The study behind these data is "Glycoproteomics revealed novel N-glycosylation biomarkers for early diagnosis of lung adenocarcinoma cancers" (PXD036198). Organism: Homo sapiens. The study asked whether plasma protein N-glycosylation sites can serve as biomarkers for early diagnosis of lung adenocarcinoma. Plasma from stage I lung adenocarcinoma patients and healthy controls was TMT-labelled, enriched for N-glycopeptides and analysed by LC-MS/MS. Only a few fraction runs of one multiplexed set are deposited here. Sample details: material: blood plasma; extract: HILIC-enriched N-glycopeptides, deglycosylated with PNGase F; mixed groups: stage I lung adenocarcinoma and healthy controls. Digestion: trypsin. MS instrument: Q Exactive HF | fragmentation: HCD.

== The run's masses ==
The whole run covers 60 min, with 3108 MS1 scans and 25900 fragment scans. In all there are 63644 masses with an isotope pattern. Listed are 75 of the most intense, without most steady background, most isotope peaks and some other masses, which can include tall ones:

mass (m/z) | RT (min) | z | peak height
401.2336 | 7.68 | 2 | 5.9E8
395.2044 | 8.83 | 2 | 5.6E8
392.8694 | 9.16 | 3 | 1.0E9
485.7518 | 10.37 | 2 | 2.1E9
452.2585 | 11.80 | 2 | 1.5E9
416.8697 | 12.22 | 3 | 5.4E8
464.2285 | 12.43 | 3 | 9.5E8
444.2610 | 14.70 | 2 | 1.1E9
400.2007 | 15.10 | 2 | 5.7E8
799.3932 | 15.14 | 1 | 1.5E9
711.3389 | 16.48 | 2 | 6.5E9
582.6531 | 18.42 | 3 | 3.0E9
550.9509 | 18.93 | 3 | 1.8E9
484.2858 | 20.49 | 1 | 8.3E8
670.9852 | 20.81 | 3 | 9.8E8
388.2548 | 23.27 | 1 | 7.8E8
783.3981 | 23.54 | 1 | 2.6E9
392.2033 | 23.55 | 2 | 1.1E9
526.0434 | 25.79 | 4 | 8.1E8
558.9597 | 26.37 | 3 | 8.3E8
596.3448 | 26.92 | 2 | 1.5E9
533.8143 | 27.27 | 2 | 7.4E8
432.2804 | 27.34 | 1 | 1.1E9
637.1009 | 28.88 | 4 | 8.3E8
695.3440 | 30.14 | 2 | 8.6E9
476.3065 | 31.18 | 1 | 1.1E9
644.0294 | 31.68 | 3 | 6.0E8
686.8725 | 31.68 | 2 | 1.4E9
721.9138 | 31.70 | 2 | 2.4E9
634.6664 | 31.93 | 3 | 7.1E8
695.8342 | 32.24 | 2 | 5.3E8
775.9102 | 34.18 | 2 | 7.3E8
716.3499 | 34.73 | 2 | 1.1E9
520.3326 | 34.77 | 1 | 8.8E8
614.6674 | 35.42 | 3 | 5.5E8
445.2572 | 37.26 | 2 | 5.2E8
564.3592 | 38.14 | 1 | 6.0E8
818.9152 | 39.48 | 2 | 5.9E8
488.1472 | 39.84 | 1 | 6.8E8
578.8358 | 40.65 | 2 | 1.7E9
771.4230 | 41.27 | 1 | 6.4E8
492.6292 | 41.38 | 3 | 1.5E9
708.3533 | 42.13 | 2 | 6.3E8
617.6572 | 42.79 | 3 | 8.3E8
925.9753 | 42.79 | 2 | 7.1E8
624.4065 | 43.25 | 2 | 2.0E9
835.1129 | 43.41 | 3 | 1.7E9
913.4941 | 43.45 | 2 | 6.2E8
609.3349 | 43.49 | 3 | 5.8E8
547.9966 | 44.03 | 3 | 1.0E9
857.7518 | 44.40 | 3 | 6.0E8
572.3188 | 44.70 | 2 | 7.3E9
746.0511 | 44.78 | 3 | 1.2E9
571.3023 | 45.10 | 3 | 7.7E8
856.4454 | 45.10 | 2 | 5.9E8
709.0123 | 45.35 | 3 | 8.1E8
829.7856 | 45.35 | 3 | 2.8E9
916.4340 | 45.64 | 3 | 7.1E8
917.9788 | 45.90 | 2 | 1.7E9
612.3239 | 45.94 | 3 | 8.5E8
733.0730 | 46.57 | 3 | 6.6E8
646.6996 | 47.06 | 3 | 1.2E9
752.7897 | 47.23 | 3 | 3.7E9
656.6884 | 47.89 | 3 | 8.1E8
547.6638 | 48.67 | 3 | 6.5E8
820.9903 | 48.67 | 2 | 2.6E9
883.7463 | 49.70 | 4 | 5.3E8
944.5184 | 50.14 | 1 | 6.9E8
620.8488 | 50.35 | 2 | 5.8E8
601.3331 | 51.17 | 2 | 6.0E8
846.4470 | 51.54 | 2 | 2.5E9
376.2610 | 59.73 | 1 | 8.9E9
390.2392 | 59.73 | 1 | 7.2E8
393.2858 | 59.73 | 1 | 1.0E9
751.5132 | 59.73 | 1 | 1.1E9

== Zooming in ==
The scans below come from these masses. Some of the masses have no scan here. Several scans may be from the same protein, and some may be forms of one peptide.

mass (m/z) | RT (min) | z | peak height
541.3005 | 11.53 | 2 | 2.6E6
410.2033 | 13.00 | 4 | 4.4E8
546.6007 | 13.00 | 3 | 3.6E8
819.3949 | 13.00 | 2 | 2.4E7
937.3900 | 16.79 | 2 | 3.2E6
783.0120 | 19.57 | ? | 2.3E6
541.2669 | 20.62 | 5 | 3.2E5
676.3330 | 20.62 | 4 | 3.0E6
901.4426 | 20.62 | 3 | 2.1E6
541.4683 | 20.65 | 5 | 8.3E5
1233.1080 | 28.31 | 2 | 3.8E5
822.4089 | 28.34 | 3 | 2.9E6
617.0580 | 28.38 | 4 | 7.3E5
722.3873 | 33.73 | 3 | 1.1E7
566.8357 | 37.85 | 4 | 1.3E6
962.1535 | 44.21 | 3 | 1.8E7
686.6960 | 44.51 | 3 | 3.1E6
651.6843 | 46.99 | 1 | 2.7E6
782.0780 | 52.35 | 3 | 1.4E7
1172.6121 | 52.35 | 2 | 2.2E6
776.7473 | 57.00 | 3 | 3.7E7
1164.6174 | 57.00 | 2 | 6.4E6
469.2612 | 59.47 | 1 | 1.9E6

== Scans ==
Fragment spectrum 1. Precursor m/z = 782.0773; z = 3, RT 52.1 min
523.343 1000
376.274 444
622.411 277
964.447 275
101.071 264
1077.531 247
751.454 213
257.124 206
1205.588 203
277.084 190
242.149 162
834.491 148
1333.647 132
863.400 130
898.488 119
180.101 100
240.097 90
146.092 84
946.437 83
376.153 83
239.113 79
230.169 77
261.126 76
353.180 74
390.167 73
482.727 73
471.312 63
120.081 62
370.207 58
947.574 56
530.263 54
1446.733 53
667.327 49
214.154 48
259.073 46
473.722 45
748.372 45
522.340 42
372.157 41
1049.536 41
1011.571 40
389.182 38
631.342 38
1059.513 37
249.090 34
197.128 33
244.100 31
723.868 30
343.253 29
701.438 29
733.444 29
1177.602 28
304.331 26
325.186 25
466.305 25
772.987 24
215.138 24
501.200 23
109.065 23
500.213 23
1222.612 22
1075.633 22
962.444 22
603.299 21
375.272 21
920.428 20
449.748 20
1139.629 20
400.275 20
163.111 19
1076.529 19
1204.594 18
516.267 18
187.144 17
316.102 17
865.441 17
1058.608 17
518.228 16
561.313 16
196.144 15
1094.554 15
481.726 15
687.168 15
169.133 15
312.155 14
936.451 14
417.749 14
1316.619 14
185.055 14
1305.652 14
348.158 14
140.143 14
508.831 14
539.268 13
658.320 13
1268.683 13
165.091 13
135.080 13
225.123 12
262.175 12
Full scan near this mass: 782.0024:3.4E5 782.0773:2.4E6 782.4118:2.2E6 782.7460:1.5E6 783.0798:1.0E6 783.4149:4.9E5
Leading candidate: [+229.1629]-LGAC[+57.0215]N[+0.9840]DTLQQLM[+15.9949]EVFK[+229.1629] picked at isotope +2 (confidence 0.90)
Explained peaks:
| m/z | ion |
|---|---|
| 376.274 | y1 +K[+229.1629] |
| 523.343 | y2 +F |
| 262.175 | y2^2 |
| 622.411 | y3 +V |
| 751.454 | y4 +E |
| 898.488 | y5 +M[+15.9949] |
| 449.748 | y5^2 |
| 1011.571 | y6 +L |
| 1139.629 | y7 +Q |
| 936.451 | y13^2 |
| 667.327 | y15^3 +GA |
| 343.253 | b1 +[+229.1629]-L |
| 400.275 | b2 +G |
| 471.312 | b3 +A |
| 631.342 | b4 +C[+57.0215] |
| 962.444 | b7 +N[+0.9840]DT |
| 733.444 | y4-H2O |
| 834.491 | y5-CH4SO |
| 417.749 | y5-CH4SO^2 |
| 947.574 | y6-CH4SO |
| 1075.633 | y7-CH4SO |
| 561.313 | y7-H2O^2 |
| 370.207 | internal LQQ |
| 372.157 | internal LM[+15.9949]E-H2O |
| 376.153 | internal M[+15.9949]EV |
| 389.182 | internal QLM[+15.9949] |
| 390.167 | internal LM[+15.9949]E |
| 518.228 | internal QLM[+15.9949]E |
| 101.071 | imm Q |
| 120.081 | imm F |
| 230.169 | tag ion |

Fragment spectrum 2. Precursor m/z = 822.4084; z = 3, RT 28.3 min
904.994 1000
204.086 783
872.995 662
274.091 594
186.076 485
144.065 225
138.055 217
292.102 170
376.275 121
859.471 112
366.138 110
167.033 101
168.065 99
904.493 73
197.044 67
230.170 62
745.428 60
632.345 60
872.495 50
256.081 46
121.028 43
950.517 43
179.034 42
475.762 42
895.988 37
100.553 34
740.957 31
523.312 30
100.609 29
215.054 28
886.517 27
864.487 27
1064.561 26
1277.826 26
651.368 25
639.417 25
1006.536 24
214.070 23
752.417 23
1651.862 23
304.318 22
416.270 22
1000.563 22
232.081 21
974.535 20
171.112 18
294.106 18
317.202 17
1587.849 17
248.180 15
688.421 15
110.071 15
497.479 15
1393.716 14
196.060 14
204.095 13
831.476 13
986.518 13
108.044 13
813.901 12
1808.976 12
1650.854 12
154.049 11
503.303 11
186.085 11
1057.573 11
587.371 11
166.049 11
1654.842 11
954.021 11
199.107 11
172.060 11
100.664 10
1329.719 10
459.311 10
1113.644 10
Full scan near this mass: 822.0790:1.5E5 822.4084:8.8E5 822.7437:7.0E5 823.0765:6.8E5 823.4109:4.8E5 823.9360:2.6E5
Leading candidate: [+229.1629]-SVSEINPTTQM[+15.9949]K[+229.1629] plus O-linked sugar of composition HexNAc1Hex1NeuAc1 (+656.228 Da), site not determined (confidence 0.90)
Explained peaks:
| m/z | ion |
|---|---|
| 376.275 | y1 +K[+229.1629] |
| 523.312 | y2 +M[+15.9949] |
| 651.368 | y3 +Q |
| 752.417 | y4 +T |
| 950.517 | y6 +PT |
| 475.762 | y6^2 |
| 1064.561 | y7 +N |
| 1393.716 | y10 +SEI |
| 317.202 | b1 +[+229.1629]-S |
| 416.270 | b2 +V |
| 503.303 | b3 +S |
| 632.345 | b4 +E |
| 745.428 | b5 +I |
| 859.471 | b6 +N |
| 1057.573 | b8 +PT |
| 459.311 | y2-CH4SO |
| 587.371 | y3-CH4SO |
| 688.421 | y4-CH4SO |
| 886.517 | y6-CH4SO |
| 1000.563 | y7-CH4SO |
| 1113.644 | y8-CH4SO |
| 1329.719 | y10-CH4SO |
| 831.476 | a6 |
| 138.055 | oxonium HexNAc fragment |
| 144.065 | oxonium HexNAc fragment |
| 168.065 | oxonium HexNAc-2H2O |
| 186.076 | oxonium HexNAc-H2O |
| 204.086 | oxonium HexNAc |
| 274.091 | oxonium NeuAc-H2O |
| 292.102 | oxonium NeuAc |
| 366.138 | oxonium HexHexNAc |
| 904.994 | Y0^2 |
| 1006.536 | Y1^2 |
| 1808.976 | Y0 |
| 171.112 | internal PT-CO |
| 199.107 | internal PT |
| 230.170 | tag ion |

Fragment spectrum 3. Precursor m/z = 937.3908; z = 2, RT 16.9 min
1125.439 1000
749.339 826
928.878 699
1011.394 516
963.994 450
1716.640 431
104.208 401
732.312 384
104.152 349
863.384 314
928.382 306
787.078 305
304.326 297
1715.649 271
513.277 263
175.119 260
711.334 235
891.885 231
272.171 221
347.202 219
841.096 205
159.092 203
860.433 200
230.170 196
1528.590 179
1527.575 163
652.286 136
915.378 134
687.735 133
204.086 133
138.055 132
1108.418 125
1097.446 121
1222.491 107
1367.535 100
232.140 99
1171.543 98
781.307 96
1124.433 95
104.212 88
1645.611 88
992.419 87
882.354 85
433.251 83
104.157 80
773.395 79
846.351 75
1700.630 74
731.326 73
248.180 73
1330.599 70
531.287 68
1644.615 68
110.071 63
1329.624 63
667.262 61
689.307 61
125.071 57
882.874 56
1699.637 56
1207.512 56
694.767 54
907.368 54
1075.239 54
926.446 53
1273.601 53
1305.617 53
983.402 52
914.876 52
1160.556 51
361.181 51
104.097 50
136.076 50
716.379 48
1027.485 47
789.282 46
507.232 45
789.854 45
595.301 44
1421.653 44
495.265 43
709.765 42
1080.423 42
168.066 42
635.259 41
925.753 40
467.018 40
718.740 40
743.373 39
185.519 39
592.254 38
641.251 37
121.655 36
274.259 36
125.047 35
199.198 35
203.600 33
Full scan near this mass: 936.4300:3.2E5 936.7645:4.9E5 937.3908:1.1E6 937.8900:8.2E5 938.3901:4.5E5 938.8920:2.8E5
Leading candidate: [+229.1629]-NC[+57.0215]C[+57.0215]NTENPPGC[+57.0215]YR picked at isotope +3 (confidence 0.55); else [+229.1629]-N[+0.9840]C[+57.0215]C[+57.0215]NTENPPGC[+57.0215]YR picked at isotope +2 (confidence 0.40)
Explained peaks under the best match:
| m/z | ion |
|---|---|
| 175.119 | y1 +R |
| 652.286 | y5 |
| 749.339 | y6 +P |
| 863.384 | y7 +N |
| 992.419 | y8 +E |
| 1207.512 | y10 +NT |
| 1367.535 | y11 +C[+57.0215] |
| 1527.575 | y12 +C[+57.0215] |
| 635.259 | y5-NH3 |
| 732.312 | y6-NH3 |
| 846.351 | y7-NH3 |
| 136.076 | imm Y |
| 230.170 | tag ion |
| 1528.590 | y12 13C |

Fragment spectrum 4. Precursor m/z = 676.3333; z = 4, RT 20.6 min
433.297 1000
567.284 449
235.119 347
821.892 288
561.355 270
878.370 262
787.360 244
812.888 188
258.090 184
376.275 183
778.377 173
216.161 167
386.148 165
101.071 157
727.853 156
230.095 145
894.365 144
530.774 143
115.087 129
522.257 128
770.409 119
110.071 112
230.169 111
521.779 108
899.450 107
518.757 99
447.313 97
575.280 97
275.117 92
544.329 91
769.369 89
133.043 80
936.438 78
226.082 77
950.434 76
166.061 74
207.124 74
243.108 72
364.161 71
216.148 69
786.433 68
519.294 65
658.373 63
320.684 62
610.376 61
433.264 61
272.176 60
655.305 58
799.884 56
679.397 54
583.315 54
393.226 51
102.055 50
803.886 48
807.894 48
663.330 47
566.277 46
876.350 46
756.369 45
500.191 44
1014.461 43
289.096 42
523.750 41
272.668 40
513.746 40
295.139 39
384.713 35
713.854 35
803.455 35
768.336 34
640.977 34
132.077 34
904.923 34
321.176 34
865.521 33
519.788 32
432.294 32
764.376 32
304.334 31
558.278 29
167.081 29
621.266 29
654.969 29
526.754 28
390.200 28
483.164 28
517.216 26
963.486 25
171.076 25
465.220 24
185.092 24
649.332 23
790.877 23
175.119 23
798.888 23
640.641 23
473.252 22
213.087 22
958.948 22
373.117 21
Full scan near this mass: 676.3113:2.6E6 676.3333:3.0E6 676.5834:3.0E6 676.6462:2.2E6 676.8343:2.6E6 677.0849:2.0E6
Leading candidate: [+229.1629]-YK[+229.1629]DGDQC[+57.0215]ETSPC[+57.0215]QNQGK[+229.1629] (confidence 0.99)
Explained peaks:
| m/z | ion |
|---|---|
| 376.275 | y1 +K[+229.1629] |
| 433.297 | y2 +G |
| 561.355 | y3 +Q |
| 803.455 | y5 +QN |
| 963.486 | y6 +C[+57.0215] |
| 530.774 | y7^2 +P |
| 865.521 | b3 +[+229.1629]-YK[+229.1629]D |
| 433.264 | b3^2 |
| 583.315 | b6^2 +GDQ |
| 663.330 | b7^2 +C[+57.0215] |
| 727.853 | b8^2 +E |
| 778.377 | b9^2 +T |
| 821.892 | b10^2 +S |
| 950.434 | b12^2 +PC[+57.0215] |
| 1014.461 | b13^2 +Q |
| 544.329 | y3-NH3 |
| 272.668 | y3-NH3^2 |
| 658.373 | y4-NH3 |
| 786.433 | y5-NH3 |
| 522.257 | y7-NH3^2 |
| 769.369 | b9-H2O^2 |
| 812.888 | b10-H2O^2 |
| 386.148 | internal PC[+57.0215]Q |
| 500.191 | internal PC[+57.0215]QN |
| 101.071 | imm Q |
| 102.055 | imm E |
| 133.043 | imm C(cam) |
| 230.169 | tag ion |

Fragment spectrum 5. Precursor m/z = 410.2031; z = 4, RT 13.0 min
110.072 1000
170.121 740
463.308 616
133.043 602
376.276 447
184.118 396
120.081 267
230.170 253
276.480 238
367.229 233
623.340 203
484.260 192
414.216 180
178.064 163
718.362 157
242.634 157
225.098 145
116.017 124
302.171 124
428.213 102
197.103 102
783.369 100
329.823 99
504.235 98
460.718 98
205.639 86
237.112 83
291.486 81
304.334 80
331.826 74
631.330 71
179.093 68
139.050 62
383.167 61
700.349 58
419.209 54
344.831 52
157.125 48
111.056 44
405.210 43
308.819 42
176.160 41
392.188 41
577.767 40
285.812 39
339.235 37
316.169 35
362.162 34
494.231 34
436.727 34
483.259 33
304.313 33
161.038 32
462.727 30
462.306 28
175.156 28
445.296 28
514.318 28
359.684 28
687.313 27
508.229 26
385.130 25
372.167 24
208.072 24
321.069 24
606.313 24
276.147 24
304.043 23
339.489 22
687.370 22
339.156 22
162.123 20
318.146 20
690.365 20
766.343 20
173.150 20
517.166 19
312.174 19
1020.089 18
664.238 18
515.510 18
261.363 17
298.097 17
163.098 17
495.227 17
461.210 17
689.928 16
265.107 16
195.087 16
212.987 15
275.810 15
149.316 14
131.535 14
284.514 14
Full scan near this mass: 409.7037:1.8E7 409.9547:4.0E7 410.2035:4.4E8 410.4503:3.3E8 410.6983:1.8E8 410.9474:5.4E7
Leading candidate: [+229.1629]-HNFSHC[+57.0215]C[+57.0215]SK[+229.1629] picked at isotope +3 (confidence 0.65); else [+229.1629]-HN[+0.9840]FSHC[+57.0215]C[+57.0215]SK[+229.1629] picked at isotope +2 (confidence 0.35)
Explained peaks under the best match:
| m/z | ion |
|---|---|
| 376.276 | y1 +K[+229.1629] |
| 463.308 | y2 +S |
| 623.340 | y3 +C[+57.0215] |
| 312.174 | y3^2 |
| 783.369 | y4 +C[+57.0215] |
| 392.188 | y4^2 |
| 460.718 | y5^2 +H |
| 504.235 | y6^2 +S |
| 577.767 | y7^2 +F |
| 367.229 | b1 +[+229.1629]-H |
| 184.118 | b1^2 |
| 445.296 | y2-H2O |
| 606.313 | y3-NH3 |
| 766.343 | y4-NH3 |
| 495.227 | y6-H2O^2 |
| 339.235 | a1 |
| 197.103 | internal SH-CO |
| 225.098 | internal SH |
| 298.097 | internal HC[+57.0215] |
| 321.069 | internal C[+57.0215]C[+57.0215] |
| 372.167 | internal FSH |
| 385.130 | internal SHC[+57.0215] |
| 110.072 | imm H |
| 120.081 | imm F |
| 133.043 | imm C(cam) |
| 230.170 | tag ion |

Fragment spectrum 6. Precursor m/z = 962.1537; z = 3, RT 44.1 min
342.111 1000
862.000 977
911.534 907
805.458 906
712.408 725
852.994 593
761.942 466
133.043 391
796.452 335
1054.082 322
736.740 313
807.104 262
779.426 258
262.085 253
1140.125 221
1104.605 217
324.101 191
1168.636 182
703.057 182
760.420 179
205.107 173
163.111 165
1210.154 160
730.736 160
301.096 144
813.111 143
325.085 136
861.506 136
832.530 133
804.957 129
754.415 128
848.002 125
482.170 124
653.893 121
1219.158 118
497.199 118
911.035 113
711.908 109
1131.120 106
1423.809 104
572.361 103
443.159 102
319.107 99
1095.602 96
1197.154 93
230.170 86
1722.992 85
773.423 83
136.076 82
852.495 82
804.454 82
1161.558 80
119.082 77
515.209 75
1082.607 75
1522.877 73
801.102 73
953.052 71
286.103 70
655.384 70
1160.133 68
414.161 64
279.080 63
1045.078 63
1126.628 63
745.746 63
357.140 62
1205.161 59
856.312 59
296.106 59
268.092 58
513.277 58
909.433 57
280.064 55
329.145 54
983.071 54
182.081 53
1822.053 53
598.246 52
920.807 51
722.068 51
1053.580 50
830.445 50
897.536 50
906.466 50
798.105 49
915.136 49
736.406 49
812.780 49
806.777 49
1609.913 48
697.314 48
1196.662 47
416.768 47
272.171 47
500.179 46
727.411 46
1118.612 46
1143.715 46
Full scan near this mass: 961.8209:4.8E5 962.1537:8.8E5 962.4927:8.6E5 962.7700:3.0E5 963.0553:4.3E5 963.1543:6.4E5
Leading candidate: [+229.1629]-STGK[+229.1629]PTLYN[+0.9840]VSLIM[+15.9949]SDTASTC[+57.0215]Y (confidence 0.65); else [+229.1629]-STGK[+229.1629]PTLYNVSLIM[+15.9949]SDTASTC[+57.0215]Y picked at isotope +1 (confidence 0.20)
Explained peaks under the best match:
| m/z | ion |
|---|---|
| 182.081 | y1 +Y |
| 342.111 | y2 +C[+57.0215] |
| 443.159 | y3 +T |
| 832.530 | b4 |
| 416.768 | b4^2 |
| 1143.715 | b7 +PTL |
| 572.361 | b7^2 |
| 653.893 | b8^2 +Y |
| 804.454 | b11^2 +N[+0.9840]VS |
| 324.101 | y2-H2O |
| 133.043 | imm C(cam) |
| 136.076 | imm Y |
| 230.170 | tag ion |
| 804.957 | b11^2 13C |

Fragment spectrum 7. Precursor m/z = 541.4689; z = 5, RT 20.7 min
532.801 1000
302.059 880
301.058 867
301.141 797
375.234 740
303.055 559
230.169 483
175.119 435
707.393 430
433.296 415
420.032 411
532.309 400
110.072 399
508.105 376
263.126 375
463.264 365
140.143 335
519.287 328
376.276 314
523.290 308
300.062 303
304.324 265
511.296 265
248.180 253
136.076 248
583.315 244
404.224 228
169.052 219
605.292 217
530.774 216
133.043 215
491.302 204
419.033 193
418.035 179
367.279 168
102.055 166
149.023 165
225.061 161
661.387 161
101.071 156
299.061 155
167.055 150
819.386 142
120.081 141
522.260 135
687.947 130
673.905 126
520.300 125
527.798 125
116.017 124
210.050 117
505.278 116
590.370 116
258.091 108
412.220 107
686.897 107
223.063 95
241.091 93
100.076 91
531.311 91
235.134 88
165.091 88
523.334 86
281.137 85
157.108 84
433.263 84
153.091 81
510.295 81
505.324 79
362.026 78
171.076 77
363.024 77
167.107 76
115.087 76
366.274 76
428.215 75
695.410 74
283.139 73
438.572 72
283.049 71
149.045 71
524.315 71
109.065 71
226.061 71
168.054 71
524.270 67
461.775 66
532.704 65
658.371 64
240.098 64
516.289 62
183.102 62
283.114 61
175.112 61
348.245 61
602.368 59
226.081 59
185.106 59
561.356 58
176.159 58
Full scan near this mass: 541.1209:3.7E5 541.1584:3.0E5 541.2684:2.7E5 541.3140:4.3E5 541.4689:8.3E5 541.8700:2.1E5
Leading candidate: [+229.1629]-YK[+229.1629]DGDQC[+57.0215]ETSPC[+57.0215]QNQGK[+229.1629] picked at isotope +1 (confidence 0.90)
Explained peaks:
| m/z | ion |
|---|---|
| 376.276 | y1 +K[+229.1629] |
| 433.296 | y2 +G |
| 561.356 | y3 +Q |
| 530.774 | y7^2 |
| 433.263 | b3^2 +[+229.1629]-YK[+229.1629]D |
| 461.775 | b4^2 +G |
| 519.287 | b5^2 +D |
| 583.315 | b6^2 +Q |
| 658.371 | y4-NH3 |
| 522.260 | y7-NH3^2 |
| 101.071 | imm Q |
| 102.055 | imm E |
| 133.043 | imm C(cam) |
| 136.076 | imm Y |
| 230.169 | tag ion |

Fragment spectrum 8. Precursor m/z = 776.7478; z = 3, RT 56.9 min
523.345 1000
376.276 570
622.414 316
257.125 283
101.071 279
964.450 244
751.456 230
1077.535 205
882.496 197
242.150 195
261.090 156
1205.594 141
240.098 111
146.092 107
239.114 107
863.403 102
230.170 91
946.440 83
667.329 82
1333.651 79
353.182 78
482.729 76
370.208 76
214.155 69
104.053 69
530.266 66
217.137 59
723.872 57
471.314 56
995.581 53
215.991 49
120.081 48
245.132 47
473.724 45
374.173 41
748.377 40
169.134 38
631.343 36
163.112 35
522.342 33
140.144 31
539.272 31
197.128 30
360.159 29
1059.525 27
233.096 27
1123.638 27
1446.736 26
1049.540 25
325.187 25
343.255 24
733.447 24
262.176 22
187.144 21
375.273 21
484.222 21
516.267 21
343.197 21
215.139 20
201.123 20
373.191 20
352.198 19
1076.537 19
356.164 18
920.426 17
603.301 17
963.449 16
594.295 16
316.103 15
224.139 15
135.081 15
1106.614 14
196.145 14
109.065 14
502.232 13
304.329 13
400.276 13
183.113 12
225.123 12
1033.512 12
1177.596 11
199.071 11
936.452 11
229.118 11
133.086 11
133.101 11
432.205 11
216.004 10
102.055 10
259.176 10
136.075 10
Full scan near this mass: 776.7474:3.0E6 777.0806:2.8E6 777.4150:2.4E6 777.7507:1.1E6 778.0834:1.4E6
Leading candidate: [+229.1629]-LGAC[+57.0215]NDTLQQLMEVFK[+229.1629] picked at isotope +3 (confidence 0.70); else [+229.1629]-LGAC[+57.0215]N[+0.9840]DTLQQLMEVFK[+229.1629] picked at isotope +2 (confidence 0.20); else [+229.1629]-LGAC[+57.0215]NDTLQ[+0.9840]QLMEVFK[+229.1629] picked at isotope +2 (confidence 0.10)
Explained peaks under the best match:
| m/z | ion |
|---|---|
| 376.276 | y1 +K[+229.1629] |
| 523.345 | y2 +F |
| 262.176 | y2^2 |
| 622.414 | y3 +V |
| 751.456 | y4 +E |
| 882.496 | y5 +M |
| 995.581 | y6 +L |
| 1123.638 | y7 +Q |
| 343.255 | b1 +[+229.1629]-L |
| 400.276 | b2 +G |
| 471.314 | b3 +A |
| 631.343 | b4 +C[+57.0215] |
| 733.447 | y4-H2O |
| 1106.614 | y7-NH3 |
| 187.144 | internal TL-CO |
| 197.128 | internal TL-H2O |
| 201.123 | internal EV-CO |
| 214.155 | internal LQ-CO |
| 215.139 | internal TL |
| 217.137 | internal LM-CO |
| 229.118 | internal EV |
| 233.096 | internal ME-CO |
| 242.150 | internal LQ |
| 245.132 | internal LM |
| 257.125 | internal QQ |
| 261.090 | internal ME |
| 325.187 | internal TLQ-H2O |
| 343.197 | internal TLQ |
| 356.164 | internal LME-H2O |
| 360.159 | internal MEV |
| 370.208 | internal LQQ |
| 373.191 | internal QLM |
| 374.173 | internal LME |
| 502.232 | internal QLME |
| 101.071 | imm Q |
| 102.055 | imm E |
| 104.053 | imm M |
| 120.081 | imm F |
| 230.170 | tag ion |

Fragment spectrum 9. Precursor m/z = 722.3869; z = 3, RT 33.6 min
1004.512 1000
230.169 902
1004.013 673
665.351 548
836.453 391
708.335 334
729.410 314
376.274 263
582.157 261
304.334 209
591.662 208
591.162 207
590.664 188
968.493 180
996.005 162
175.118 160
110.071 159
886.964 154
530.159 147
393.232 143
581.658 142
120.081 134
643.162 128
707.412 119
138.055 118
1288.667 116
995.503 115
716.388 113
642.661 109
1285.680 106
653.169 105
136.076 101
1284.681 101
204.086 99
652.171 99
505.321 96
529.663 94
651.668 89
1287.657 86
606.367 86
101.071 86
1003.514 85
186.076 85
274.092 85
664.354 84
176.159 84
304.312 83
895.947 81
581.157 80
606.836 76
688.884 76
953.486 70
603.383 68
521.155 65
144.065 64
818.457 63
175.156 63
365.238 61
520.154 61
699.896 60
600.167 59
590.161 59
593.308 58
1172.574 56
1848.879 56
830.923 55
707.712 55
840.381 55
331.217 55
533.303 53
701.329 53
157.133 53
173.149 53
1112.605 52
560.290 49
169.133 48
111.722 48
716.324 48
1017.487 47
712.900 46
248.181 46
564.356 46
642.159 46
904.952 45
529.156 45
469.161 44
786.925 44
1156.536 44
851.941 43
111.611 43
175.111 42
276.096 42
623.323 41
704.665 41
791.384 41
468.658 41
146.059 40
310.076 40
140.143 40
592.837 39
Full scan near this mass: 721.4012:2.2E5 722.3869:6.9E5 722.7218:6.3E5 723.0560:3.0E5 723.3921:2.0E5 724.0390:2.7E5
Leading candidate: [+229.1629]-YAEDK[+229.1629]FN[+0.9840]ETTEK[+229.1629] picked at isotope +2 (confidence 0.85)
Explained peaks:
| m/z | ion |
|---|---|
| 376.274 | y1 +K[+229.1629] |
| 505.321 | y2 +E |
| 606.367 | y3 +T |
| 707.412 | y4 +T |
| 836.453 | y5 +E |
| 393.232 | b1 +[+229.1629]-Y |
| 593.308 | b3 +AE |
| 708.335 | b4 +D |
| 533.303 | b5^2 +K[+229.1629] |
| 606.836 | b6^2 +F |
| 664.354 | b7^2 +N[+0.9840] |
| 818.457 | y5-H2O |
| 365.238 | a1 |
| 120.081 | imm F |
| 136.076 | imm Y |
| 230.169 | tag ion |

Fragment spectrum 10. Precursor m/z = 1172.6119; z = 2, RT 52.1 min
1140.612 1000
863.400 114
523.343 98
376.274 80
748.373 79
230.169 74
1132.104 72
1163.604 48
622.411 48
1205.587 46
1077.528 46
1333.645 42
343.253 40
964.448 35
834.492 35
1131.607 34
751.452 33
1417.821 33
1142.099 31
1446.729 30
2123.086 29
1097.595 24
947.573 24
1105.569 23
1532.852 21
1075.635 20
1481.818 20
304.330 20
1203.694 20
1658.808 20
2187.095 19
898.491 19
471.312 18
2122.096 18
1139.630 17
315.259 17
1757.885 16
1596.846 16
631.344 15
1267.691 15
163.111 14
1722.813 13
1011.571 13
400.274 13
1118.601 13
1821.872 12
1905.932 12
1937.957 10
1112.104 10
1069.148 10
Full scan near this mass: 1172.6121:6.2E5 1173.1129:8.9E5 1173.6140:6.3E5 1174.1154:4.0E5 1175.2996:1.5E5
Leading candidate: [+229.1629]-LGAC[+57.0215]NDTLQQLM[+15.9949]EVFK[+229.1629] picked at isotope +3 (confidence 0.55); else [+229.1629]-LGAC[+57.0215]N[+0.9840]DTLQQLM[+15.9949]EVFK[+229.1629] picked at isotope +2 (confidence 0.45)
Explained peaks under the best match:
| m/z | ion |
|---|---|
| 376.274 | y1 +K[+229.1629] |
| 523.343 | y2 +F |
| 622.411 | y3 +V |
| 751.452 | y4 +E |
| 898.491 | y5 +M[+15.9949] |
| 1011.571 | y6 +L |
| 1139.630 | y7 +Q |
| 1267.691 | y8 +Q |
| 1481.818 | y10 +TL |
| 1596.846 | y11 +D |
| 343.253 | b1 +[+229.1629]-L |
| 400.274 | b2 +G |
| 471.312 | b3 +A |
| 631.344 | b4 +C[+57.0215] |
| 834.492 | y5-CH4SO |
| 947.573 | y6-CH4SO |
| 1075.635 | y7-CH4SO |
| 1203.694 | y8-CH4SO |
| 1417.821 | y10-CH4SO |
| 1532.852 | y11-CH4SO |
| 315.259 | a1 |
| 230.169 | tag ion |

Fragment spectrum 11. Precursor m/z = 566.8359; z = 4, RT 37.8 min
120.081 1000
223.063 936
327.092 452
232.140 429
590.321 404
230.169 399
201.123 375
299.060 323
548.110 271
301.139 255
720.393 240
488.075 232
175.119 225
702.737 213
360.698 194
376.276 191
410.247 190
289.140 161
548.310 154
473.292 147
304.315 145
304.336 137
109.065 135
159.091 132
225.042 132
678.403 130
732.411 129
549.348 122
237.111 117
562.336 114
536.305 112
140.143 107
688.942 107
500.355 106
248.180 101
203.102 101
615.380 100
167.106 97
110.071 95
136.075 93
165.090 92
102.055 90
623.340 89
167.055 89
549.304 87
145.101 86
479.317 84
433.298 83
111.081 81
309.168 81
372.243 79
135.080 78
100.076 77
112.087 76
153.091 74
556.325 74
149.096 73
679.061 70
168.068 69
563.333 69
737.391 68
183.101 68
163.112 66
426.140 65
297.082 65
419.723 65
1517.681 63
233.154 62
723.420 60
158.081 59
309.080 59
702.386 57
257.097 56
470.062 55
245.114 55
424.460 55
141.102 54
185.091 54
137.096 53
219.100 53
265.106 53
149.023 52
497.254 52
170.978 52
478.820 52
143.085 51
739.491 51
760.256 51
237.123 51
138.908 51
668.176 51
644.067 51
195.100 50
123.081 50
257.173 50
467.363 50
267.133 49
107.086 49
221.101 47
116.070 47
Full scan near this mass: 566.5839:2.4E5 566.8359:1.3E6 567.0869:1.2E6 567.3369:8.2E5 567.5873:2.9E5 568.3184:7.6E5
Leading candidate: [+229.1629]-AAINK[+229.1629]WVSN[+0.9840]K[+229.1629]TEGR picked at isotope +2 (confidence 0.15); else [+229.1629]-AAINK[+229.1629]WVSNK[+229.1629]TEGR picked at isotope +3 (confidence 0.10); else [+229.1629]-AAIN[+0.9840]K[+229.1629]WVSNK[+229.1629]TEGR picked at isotope +2 (confidence 0.05)
Explained peaks under the best match:
| m/z | ion |
|---|---|
| 175.119 | y1 +R |
| 232.140 | y2 +G |
| 410.247 | y5^2 +K[+229.1629]TE |
| 372.243 | b2 +[+229.1629]-AA |
| 478.820 | b5^2 +INK[+229.1629] |
| 102.055 | imm E |
| 112.087 | imm R-NH3 |
| 159.091 | imm W |
| 230.169 | tag ion |

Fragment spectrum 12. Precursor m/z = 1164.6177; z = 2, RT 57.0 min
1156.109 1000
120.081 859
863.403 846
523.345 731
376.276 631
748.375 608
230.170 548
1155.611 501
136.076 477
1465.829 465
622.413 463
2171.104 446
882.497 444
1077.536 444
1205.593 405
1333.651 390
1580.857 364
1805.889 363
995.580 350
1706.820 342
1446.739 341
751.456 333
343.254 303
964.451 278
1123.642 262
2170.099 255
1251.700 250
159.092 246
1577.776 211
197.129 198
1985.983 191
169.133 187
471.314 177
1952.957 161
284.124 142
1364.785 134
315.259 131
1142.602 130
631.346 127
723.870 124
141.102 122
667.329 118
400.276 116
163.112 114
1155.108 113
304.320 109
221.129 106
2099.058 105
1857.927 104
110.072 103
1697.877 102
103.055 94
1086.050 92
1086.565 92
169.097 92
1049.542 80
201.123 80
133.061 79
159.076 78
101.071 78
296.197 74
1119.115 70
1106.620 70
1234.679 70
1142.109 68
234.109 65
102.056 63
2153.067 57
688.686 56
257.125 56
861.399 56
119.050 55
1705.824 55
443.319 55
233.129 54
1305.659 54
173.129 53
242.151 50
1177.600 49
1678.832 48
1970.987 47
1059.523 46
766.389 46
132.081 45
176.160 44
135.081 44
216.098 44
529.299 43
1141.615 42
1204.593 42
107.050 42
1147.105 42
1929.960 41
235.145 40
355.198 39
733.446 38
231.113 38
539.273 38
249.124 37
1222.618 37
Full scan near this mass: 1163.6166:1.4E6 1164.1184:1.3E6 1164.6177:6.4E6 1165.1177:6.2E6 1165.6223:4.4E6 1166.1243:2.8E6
Leading candidate: [+229.1629]-LGAC[+57.0215]N[+0.9840]DTLQQLMEVFK[+229.1629] picked at isotope +2 (confidence 0.85)
Explained peaks:
| m/z | ion |
|---|---|
| 376.276 | y1 +K[+229.1629] |
| 523.345 | y2 +F |
| 622.413 | y3 +V |
| 751.456 | y4 +E |
| 882.497 | y5 +M |
| 995.580 | y6 +L |
| 1123.642 | y7 +Q |
| 1251.700 | y8 +Q |
| 1364.785 | y9 +L |
| 1465.829 | y10 +T |
| 1580.857 | y11 +D |
| 343.254 | b1 +[+229.1629]-L |
| 400.276 | b2 +G |
| 471.314 | b3 +A |
| 631.346 | b4 +C[+57.0215] |
| 861.399 | b6 +N[+0.9840]D |
| 733.446 | y4-H2O |
| 1106.620 | y7-NH3 |
| 1234.679 | y8-NH3 |
| 315.259 | a1 |
| 443.319 | a3 |
| 1155.108 | parent-NH3^2 |
| 101.071 | imm Q |
| 102.056 | imm E |
| 120.081 | imm F |
| 230.170 | tag ion |
| 1155.611 | parent-NH3^2 13C |
| 1156.109 | parent-NH3^2 13C2 |

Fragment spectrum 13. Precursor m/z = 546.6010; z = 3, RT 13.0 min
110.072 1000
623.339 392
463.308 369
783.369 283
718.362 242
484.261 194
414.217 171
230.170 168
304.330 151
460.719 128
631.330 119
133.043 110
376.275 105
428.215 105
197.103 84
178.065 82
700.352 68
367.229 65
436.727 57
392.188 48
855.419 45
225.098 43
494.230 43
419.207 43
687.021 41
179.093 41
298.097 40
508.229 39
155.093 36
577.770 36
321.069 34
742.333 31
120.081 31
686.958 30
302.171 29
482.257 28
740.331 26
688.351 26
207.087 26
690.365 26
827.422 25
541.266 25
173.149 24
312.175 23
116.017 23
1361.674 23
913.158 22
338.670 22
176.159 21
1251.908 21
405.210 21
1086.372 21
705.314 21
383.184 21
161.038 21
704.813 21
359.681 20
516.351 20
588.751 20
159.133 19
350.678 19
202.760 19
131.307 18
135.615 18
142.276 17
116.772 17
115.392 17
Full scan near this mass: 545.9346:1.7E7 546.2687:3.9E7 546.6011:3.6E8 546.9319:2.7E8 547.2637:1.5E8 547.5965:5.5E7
Leading candidate: [+229.1629]-HN[+0.9840]FSHC[+57.0215]C[+57.0215]SK[+229.1629] picked at isotope +2 (confidence 0.85); else [+229.1629]-HNFSHC[+57.0215]C[+57.0215]SK[+229.1629] picked at isotope +3 (confidence 0.05)
Explained peaks under the best match:
| m/z | ion |
|---|---|
| 376.275 | y1 +K[+229.1629] |
| 463.308 | y2 +S |
| 623.339 | y3 +C[+57.0215] |
| 312.175 | y3^2 |
| 783.369 | y4 +C[+57.0215] |
| 392.188 | y4^2 |
| 460.719 | y5^2 +H |
| 577.770 | y7^2 +FS |
| 367.229 | b1 +[+229.1629]-H |
| 482.257 | b2 +N[+0.9840] |
| 383.184 | y4-H2O^2 |
| 197.103 | internal SH-CO |
| 207.087 | internal SH-H2O |
| 225.098 | internal SH |
| 298.097 | internal HC[+57.0215] |
| 321.069 | internal C[+57.0215]C[+57.0215] |
| 110.072 | imm H |
| 120.081 | imm F |
| 133.043 | imm C(cam) |
| 230.170 | tag ion |

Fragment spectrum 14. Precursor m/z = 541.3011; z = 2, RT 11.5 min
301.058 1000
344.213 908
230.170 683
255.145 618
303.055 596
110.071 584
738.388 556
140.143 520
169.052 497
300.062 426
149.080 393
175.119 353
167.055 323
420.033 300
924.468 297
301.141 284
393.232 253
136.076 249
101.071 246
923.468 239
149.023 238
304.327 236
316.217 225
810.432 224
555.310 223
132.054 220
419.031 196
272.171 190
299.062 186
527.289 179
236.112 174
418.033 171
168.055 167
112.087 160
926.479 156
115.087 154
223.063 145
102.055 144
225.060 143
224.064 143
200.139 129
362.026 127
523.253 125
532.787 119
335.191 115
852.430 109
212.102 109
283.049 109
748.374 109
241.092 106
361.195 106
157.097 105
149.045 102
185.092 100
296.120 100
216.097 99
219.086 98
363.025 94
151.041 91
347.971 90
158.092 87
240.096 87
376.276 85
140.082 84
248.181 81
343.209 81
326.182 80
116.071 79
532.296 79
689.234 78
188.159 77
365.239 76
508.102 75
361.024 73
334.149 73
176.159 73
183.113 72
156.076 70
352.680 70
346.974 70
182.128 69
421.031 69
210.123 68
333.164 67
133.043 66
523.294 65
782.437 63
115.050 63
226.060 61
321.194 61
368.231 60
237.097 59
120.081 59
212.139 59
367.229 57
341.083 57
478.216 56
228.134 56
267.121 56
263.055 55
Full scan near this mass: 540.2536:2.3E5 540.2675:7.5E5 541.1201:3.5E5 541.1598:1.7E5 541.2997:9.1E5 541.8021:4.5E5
Leading candidate: [+229.1629]-NPNPSAPR (confidence 0.40)
Explained peaks:
| m/z | ion |
|---|---|
| 175.119 | y1 +R |
| 272.171 | y2 +P |
| 343.209 | y3 +A |
| 527.289 | y5 +PS |
| 738.388 | y7 +PN |
| 344.213 | b1 +[+229.1629]-N |
| 555.310 | b3 +PN |
| 810.432 | b6 +PSA |
| 158.092 | y1-NH3 |
| 255.145 | y2-NH3 |
| 326.182 | y3-NH3 |
| 316.217 | a1 |
| 782.437 | a6 |
| 532.296 | parent-H2O^2 |
| 532.787 | parent-NH3^2 |
| 112.087 | imm R-NH3 |
| 230.170 | tag ion |

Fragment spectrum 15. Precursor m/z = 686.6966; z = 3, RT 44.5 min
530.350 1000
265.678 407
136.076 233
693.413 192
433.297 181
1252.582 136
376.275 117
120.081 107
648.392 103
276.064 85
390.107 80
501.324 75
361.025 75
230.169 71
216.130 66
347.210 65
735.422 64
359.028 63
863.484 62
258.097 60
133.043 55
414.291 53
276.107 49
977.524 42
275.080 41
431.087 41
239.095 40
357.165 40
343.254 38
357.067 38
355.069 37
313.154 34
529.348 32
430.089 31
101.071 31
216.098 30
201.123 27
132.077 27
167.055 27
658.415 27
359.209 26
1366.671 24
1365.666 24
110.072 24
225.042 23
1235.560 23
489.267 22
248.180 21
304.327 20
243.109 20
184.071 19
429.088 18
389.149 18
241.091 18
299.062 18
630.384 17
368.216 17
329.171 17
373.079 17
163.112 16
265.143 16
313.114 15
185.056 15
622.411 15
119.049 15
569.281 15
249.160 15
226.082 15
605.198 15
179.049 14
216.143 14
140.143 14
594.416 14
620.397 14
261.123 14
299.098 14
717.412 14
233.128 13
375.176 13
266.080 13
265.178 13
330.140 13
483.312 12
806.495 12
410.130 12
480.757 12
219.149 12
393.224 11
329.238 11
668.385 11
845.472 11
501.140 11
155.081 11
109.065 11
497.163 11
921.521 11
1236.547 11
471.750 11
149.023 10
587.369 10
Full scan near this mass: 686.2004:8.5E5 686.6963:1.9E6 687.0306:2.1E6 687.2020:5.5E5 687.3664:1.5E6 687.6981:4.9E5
Leading candidate: [+229.1629]-IASFSQNC[+57.0215]DIYPGK[+229.1629] (confidence 0.99)
Explained peaks:
| m/z | ion |
|---|---|
| 376.275 | y1 +K[+229.1629] |
| 433.297 | y2 +G |
| 530.350 | y3 +P |
| 265.678 | y3^2 |
| 693.413 | y4 +Y |
| 347.210 | y4^2 |
| 806.495 | y5 +I |
| 921.521 | y6 +D |
| 343.254 | b1 +[+229.1629]-I |
| 414.291 | b2 +A |
| 501.324 | b3 +S |
| 648.392 | b4 +F |
| 735.422 | b5 +S |
| 863.484 | b6 +Q |
| 977.524 | b7 +N |
| 1252.582 | b9 +C[+57.0215]D |
| 1365.666 | b10 +I |
| 483.312 | b3-H2O |
| 630.384 | b4-H2O |
| 717.412 | b5-H2O |
| 845.472 | b6-H2O |
| 1235.560 | b9-NH3 |
| 620.397 | a4 |
| 155.081 | internal PG |
| 216.098 | internal SQ |
| 233.128 | internal YP-CO |
| 243.109 | internal QN |
| 261.123 | internal YP |
| 275.080 | internal NC[+57.0215] |
| 276.064 | internal C[+57.0215]D |
| 330.140 | internal SQN |
| 389.149 | internal C[+57.0215]DI |
| 390.107 | internal NC[+57.0215]D |
| 101.071 | imm Q |
| 120.081 | imm F |
| 133.043 | imm C(cam) |
| 136.076 | imm Y |
| 230.169 | tag ion |
| 1366.671 | b10 13C |

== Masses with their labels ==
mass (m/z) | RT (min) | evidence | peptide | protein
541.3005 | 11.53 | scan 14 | [+229.1629]-NPNPSAPR (only a guess) | SERPINF2, if the peptide is right
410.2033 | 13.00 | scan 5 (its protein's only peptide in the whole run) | [+229.1629]-HNFSHC[+57.0215]C[+57.0215]SK[+229.1629] picked at isotope +3 (uncertain) | AFM (rests on one peptide)
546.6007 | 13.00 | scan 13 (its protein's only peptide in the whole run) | [+229.1629]-HN[+0.9840]FSHC[+57.0215]C[+57.0215]SK[+229.1629] picked at isotope +2 | AFM (rests on one peptide)
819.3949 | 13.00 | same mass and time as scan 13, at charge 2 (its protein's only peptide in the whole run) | [+229.1629]-HN[+0.9840]FSHC[+57.0215]C[+57.0215]SK[+229.1629] picked at isotope +2 | AFM (rests on one peptide)
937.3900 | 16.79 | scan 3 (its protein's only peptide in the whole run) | [+229.1629]-NC[+57.0215]C[+57.0215]NTENPPGC[+57.0215]YR picked at isotope +3 (uncertain) | AFM (rests on one peptide)
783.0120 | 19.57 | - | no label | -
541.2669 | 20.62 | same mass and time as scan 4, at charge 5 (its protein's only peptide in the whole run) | [+229.1629]-YK[+229.1629]DGDQC[+57.0215]ETSPC[+57.0215]QNQGK[+229.1629] | F10 (rests on one peptide)
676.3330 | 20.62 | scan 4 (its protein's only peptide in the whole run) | [+229.1629]-YK[+229.1629]DGDQC[+57.0215]ETSPC[+57.0215]QNQGK[+229.1629] | F10 (rests on one peptide)
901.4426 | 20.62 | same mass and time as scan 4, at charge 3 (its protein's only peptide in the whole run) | [+229.1629]-YK[+229.1629]DGDQC[+57.0215]ETSPC[+57.0215]QNQGK[+229.1629] | F10 (rests on one peptide)
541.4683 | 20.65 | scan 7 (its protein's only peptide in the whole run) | [+229.1629]-YK[+229.1629]DGDQC[+57.0215]ETSPC[+57.0215]QNQGK[+229.1629] picked at isotope +1 | F10 (rests on one peptide)
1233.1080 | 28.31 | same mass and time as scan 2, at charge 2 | [+229.1629]-SVSEINPTTQM[+15.9949]K[+229.1629] and O-linked sugar of composition HexNAc1Hex1NeuAc1 (+656.228 Da), position not fixed by the fragments | KNG1
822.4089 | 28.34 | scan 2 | [+229.1629]-SVSEINPTTQM[+15.9949]K[+229.1629] with O-linked sugar of composition HexNAc1Hex1NeuAc1 (+656.228 Da) (unlocalised) | KNG1
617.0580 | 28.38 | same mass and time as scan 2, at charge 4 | [+229.1629]-SVSEINPTTQM[+15.9949]K[+229.1629] with O-linked sugar of composition HexNAc1Hex1NeuAc1 (+656.228 Da); the site is not settled | KNG1
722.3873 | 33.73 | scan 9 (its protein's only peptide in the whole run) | [+229.1629]-YAEDK[+229.1629]FN[+0.9840]ETTEK[+229.1629] picked at isotope +2 | AFM (rests on one peptide)
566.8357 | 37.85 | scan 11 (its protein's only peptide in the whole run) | [+229.1629]-AAINK[+229.1629]WVSN[+0.9840]K[+229.1629]TEGR picked at isotope +2 (only a guess) | SERPINC1, if the peptide is right (rests on one peptide)
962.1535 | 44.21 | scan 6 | [+229.1629]-STGK[+229.1629]PTLYN[+0.9840]VSLIM[+15.9949]SDTASTC[+57.0215]Y (uncertain) | -
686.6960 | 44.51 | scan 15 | [+229.1629]-IASFSQNC[+57.0215]DIYPGK[+229.1629] | KNG1
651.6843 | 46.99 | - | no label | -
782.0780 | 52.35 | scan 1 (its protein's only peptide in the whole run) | [+229.1629]-LGAC[+57.0215]N[+0.9840]DTLQQLM[+15.9949]EVFK[+229.1629] picked at isotope +2 | SERPINC1 (rests on one peptide)
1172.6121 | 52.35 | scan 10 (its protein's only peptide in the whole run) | [+229.1629]-LGAC[+57.0215]NDTLQQLM[+15.9949]EVFK[+229.1629] picked at isotope +3 (uncertain) | SERPINC1 (rests on one peptide)
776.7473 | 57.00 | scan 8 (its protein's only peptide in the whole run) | [+229.1629]-LGAC[+57.0215]NDTLQQLMEVFK[+229.1629] picked at isotope +3 (uncertain) | SERPINC1 (rests on one peptide)
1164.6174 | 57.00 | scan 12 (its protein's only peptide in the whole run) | [+229.1629]-LGAC[+57.0215]N[+0.9840]DTLQQLMEVFK[+229.1629] picked at isotope +2 | SERPINC1 (rests on one peptide)
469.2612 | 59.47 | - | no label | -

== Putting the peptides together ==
- Scans 2 and 15: 2 peptides of Kininogen-1 (KNG1, P01042). These scans cover residues 241-254 and 621-632 of its 644 residues.
- Scans 3, 5, 9 and 13: 3 peptides of Afamin (AFM, P43652). These scans cover residues 108-116 and 383-407 of its 599 residues.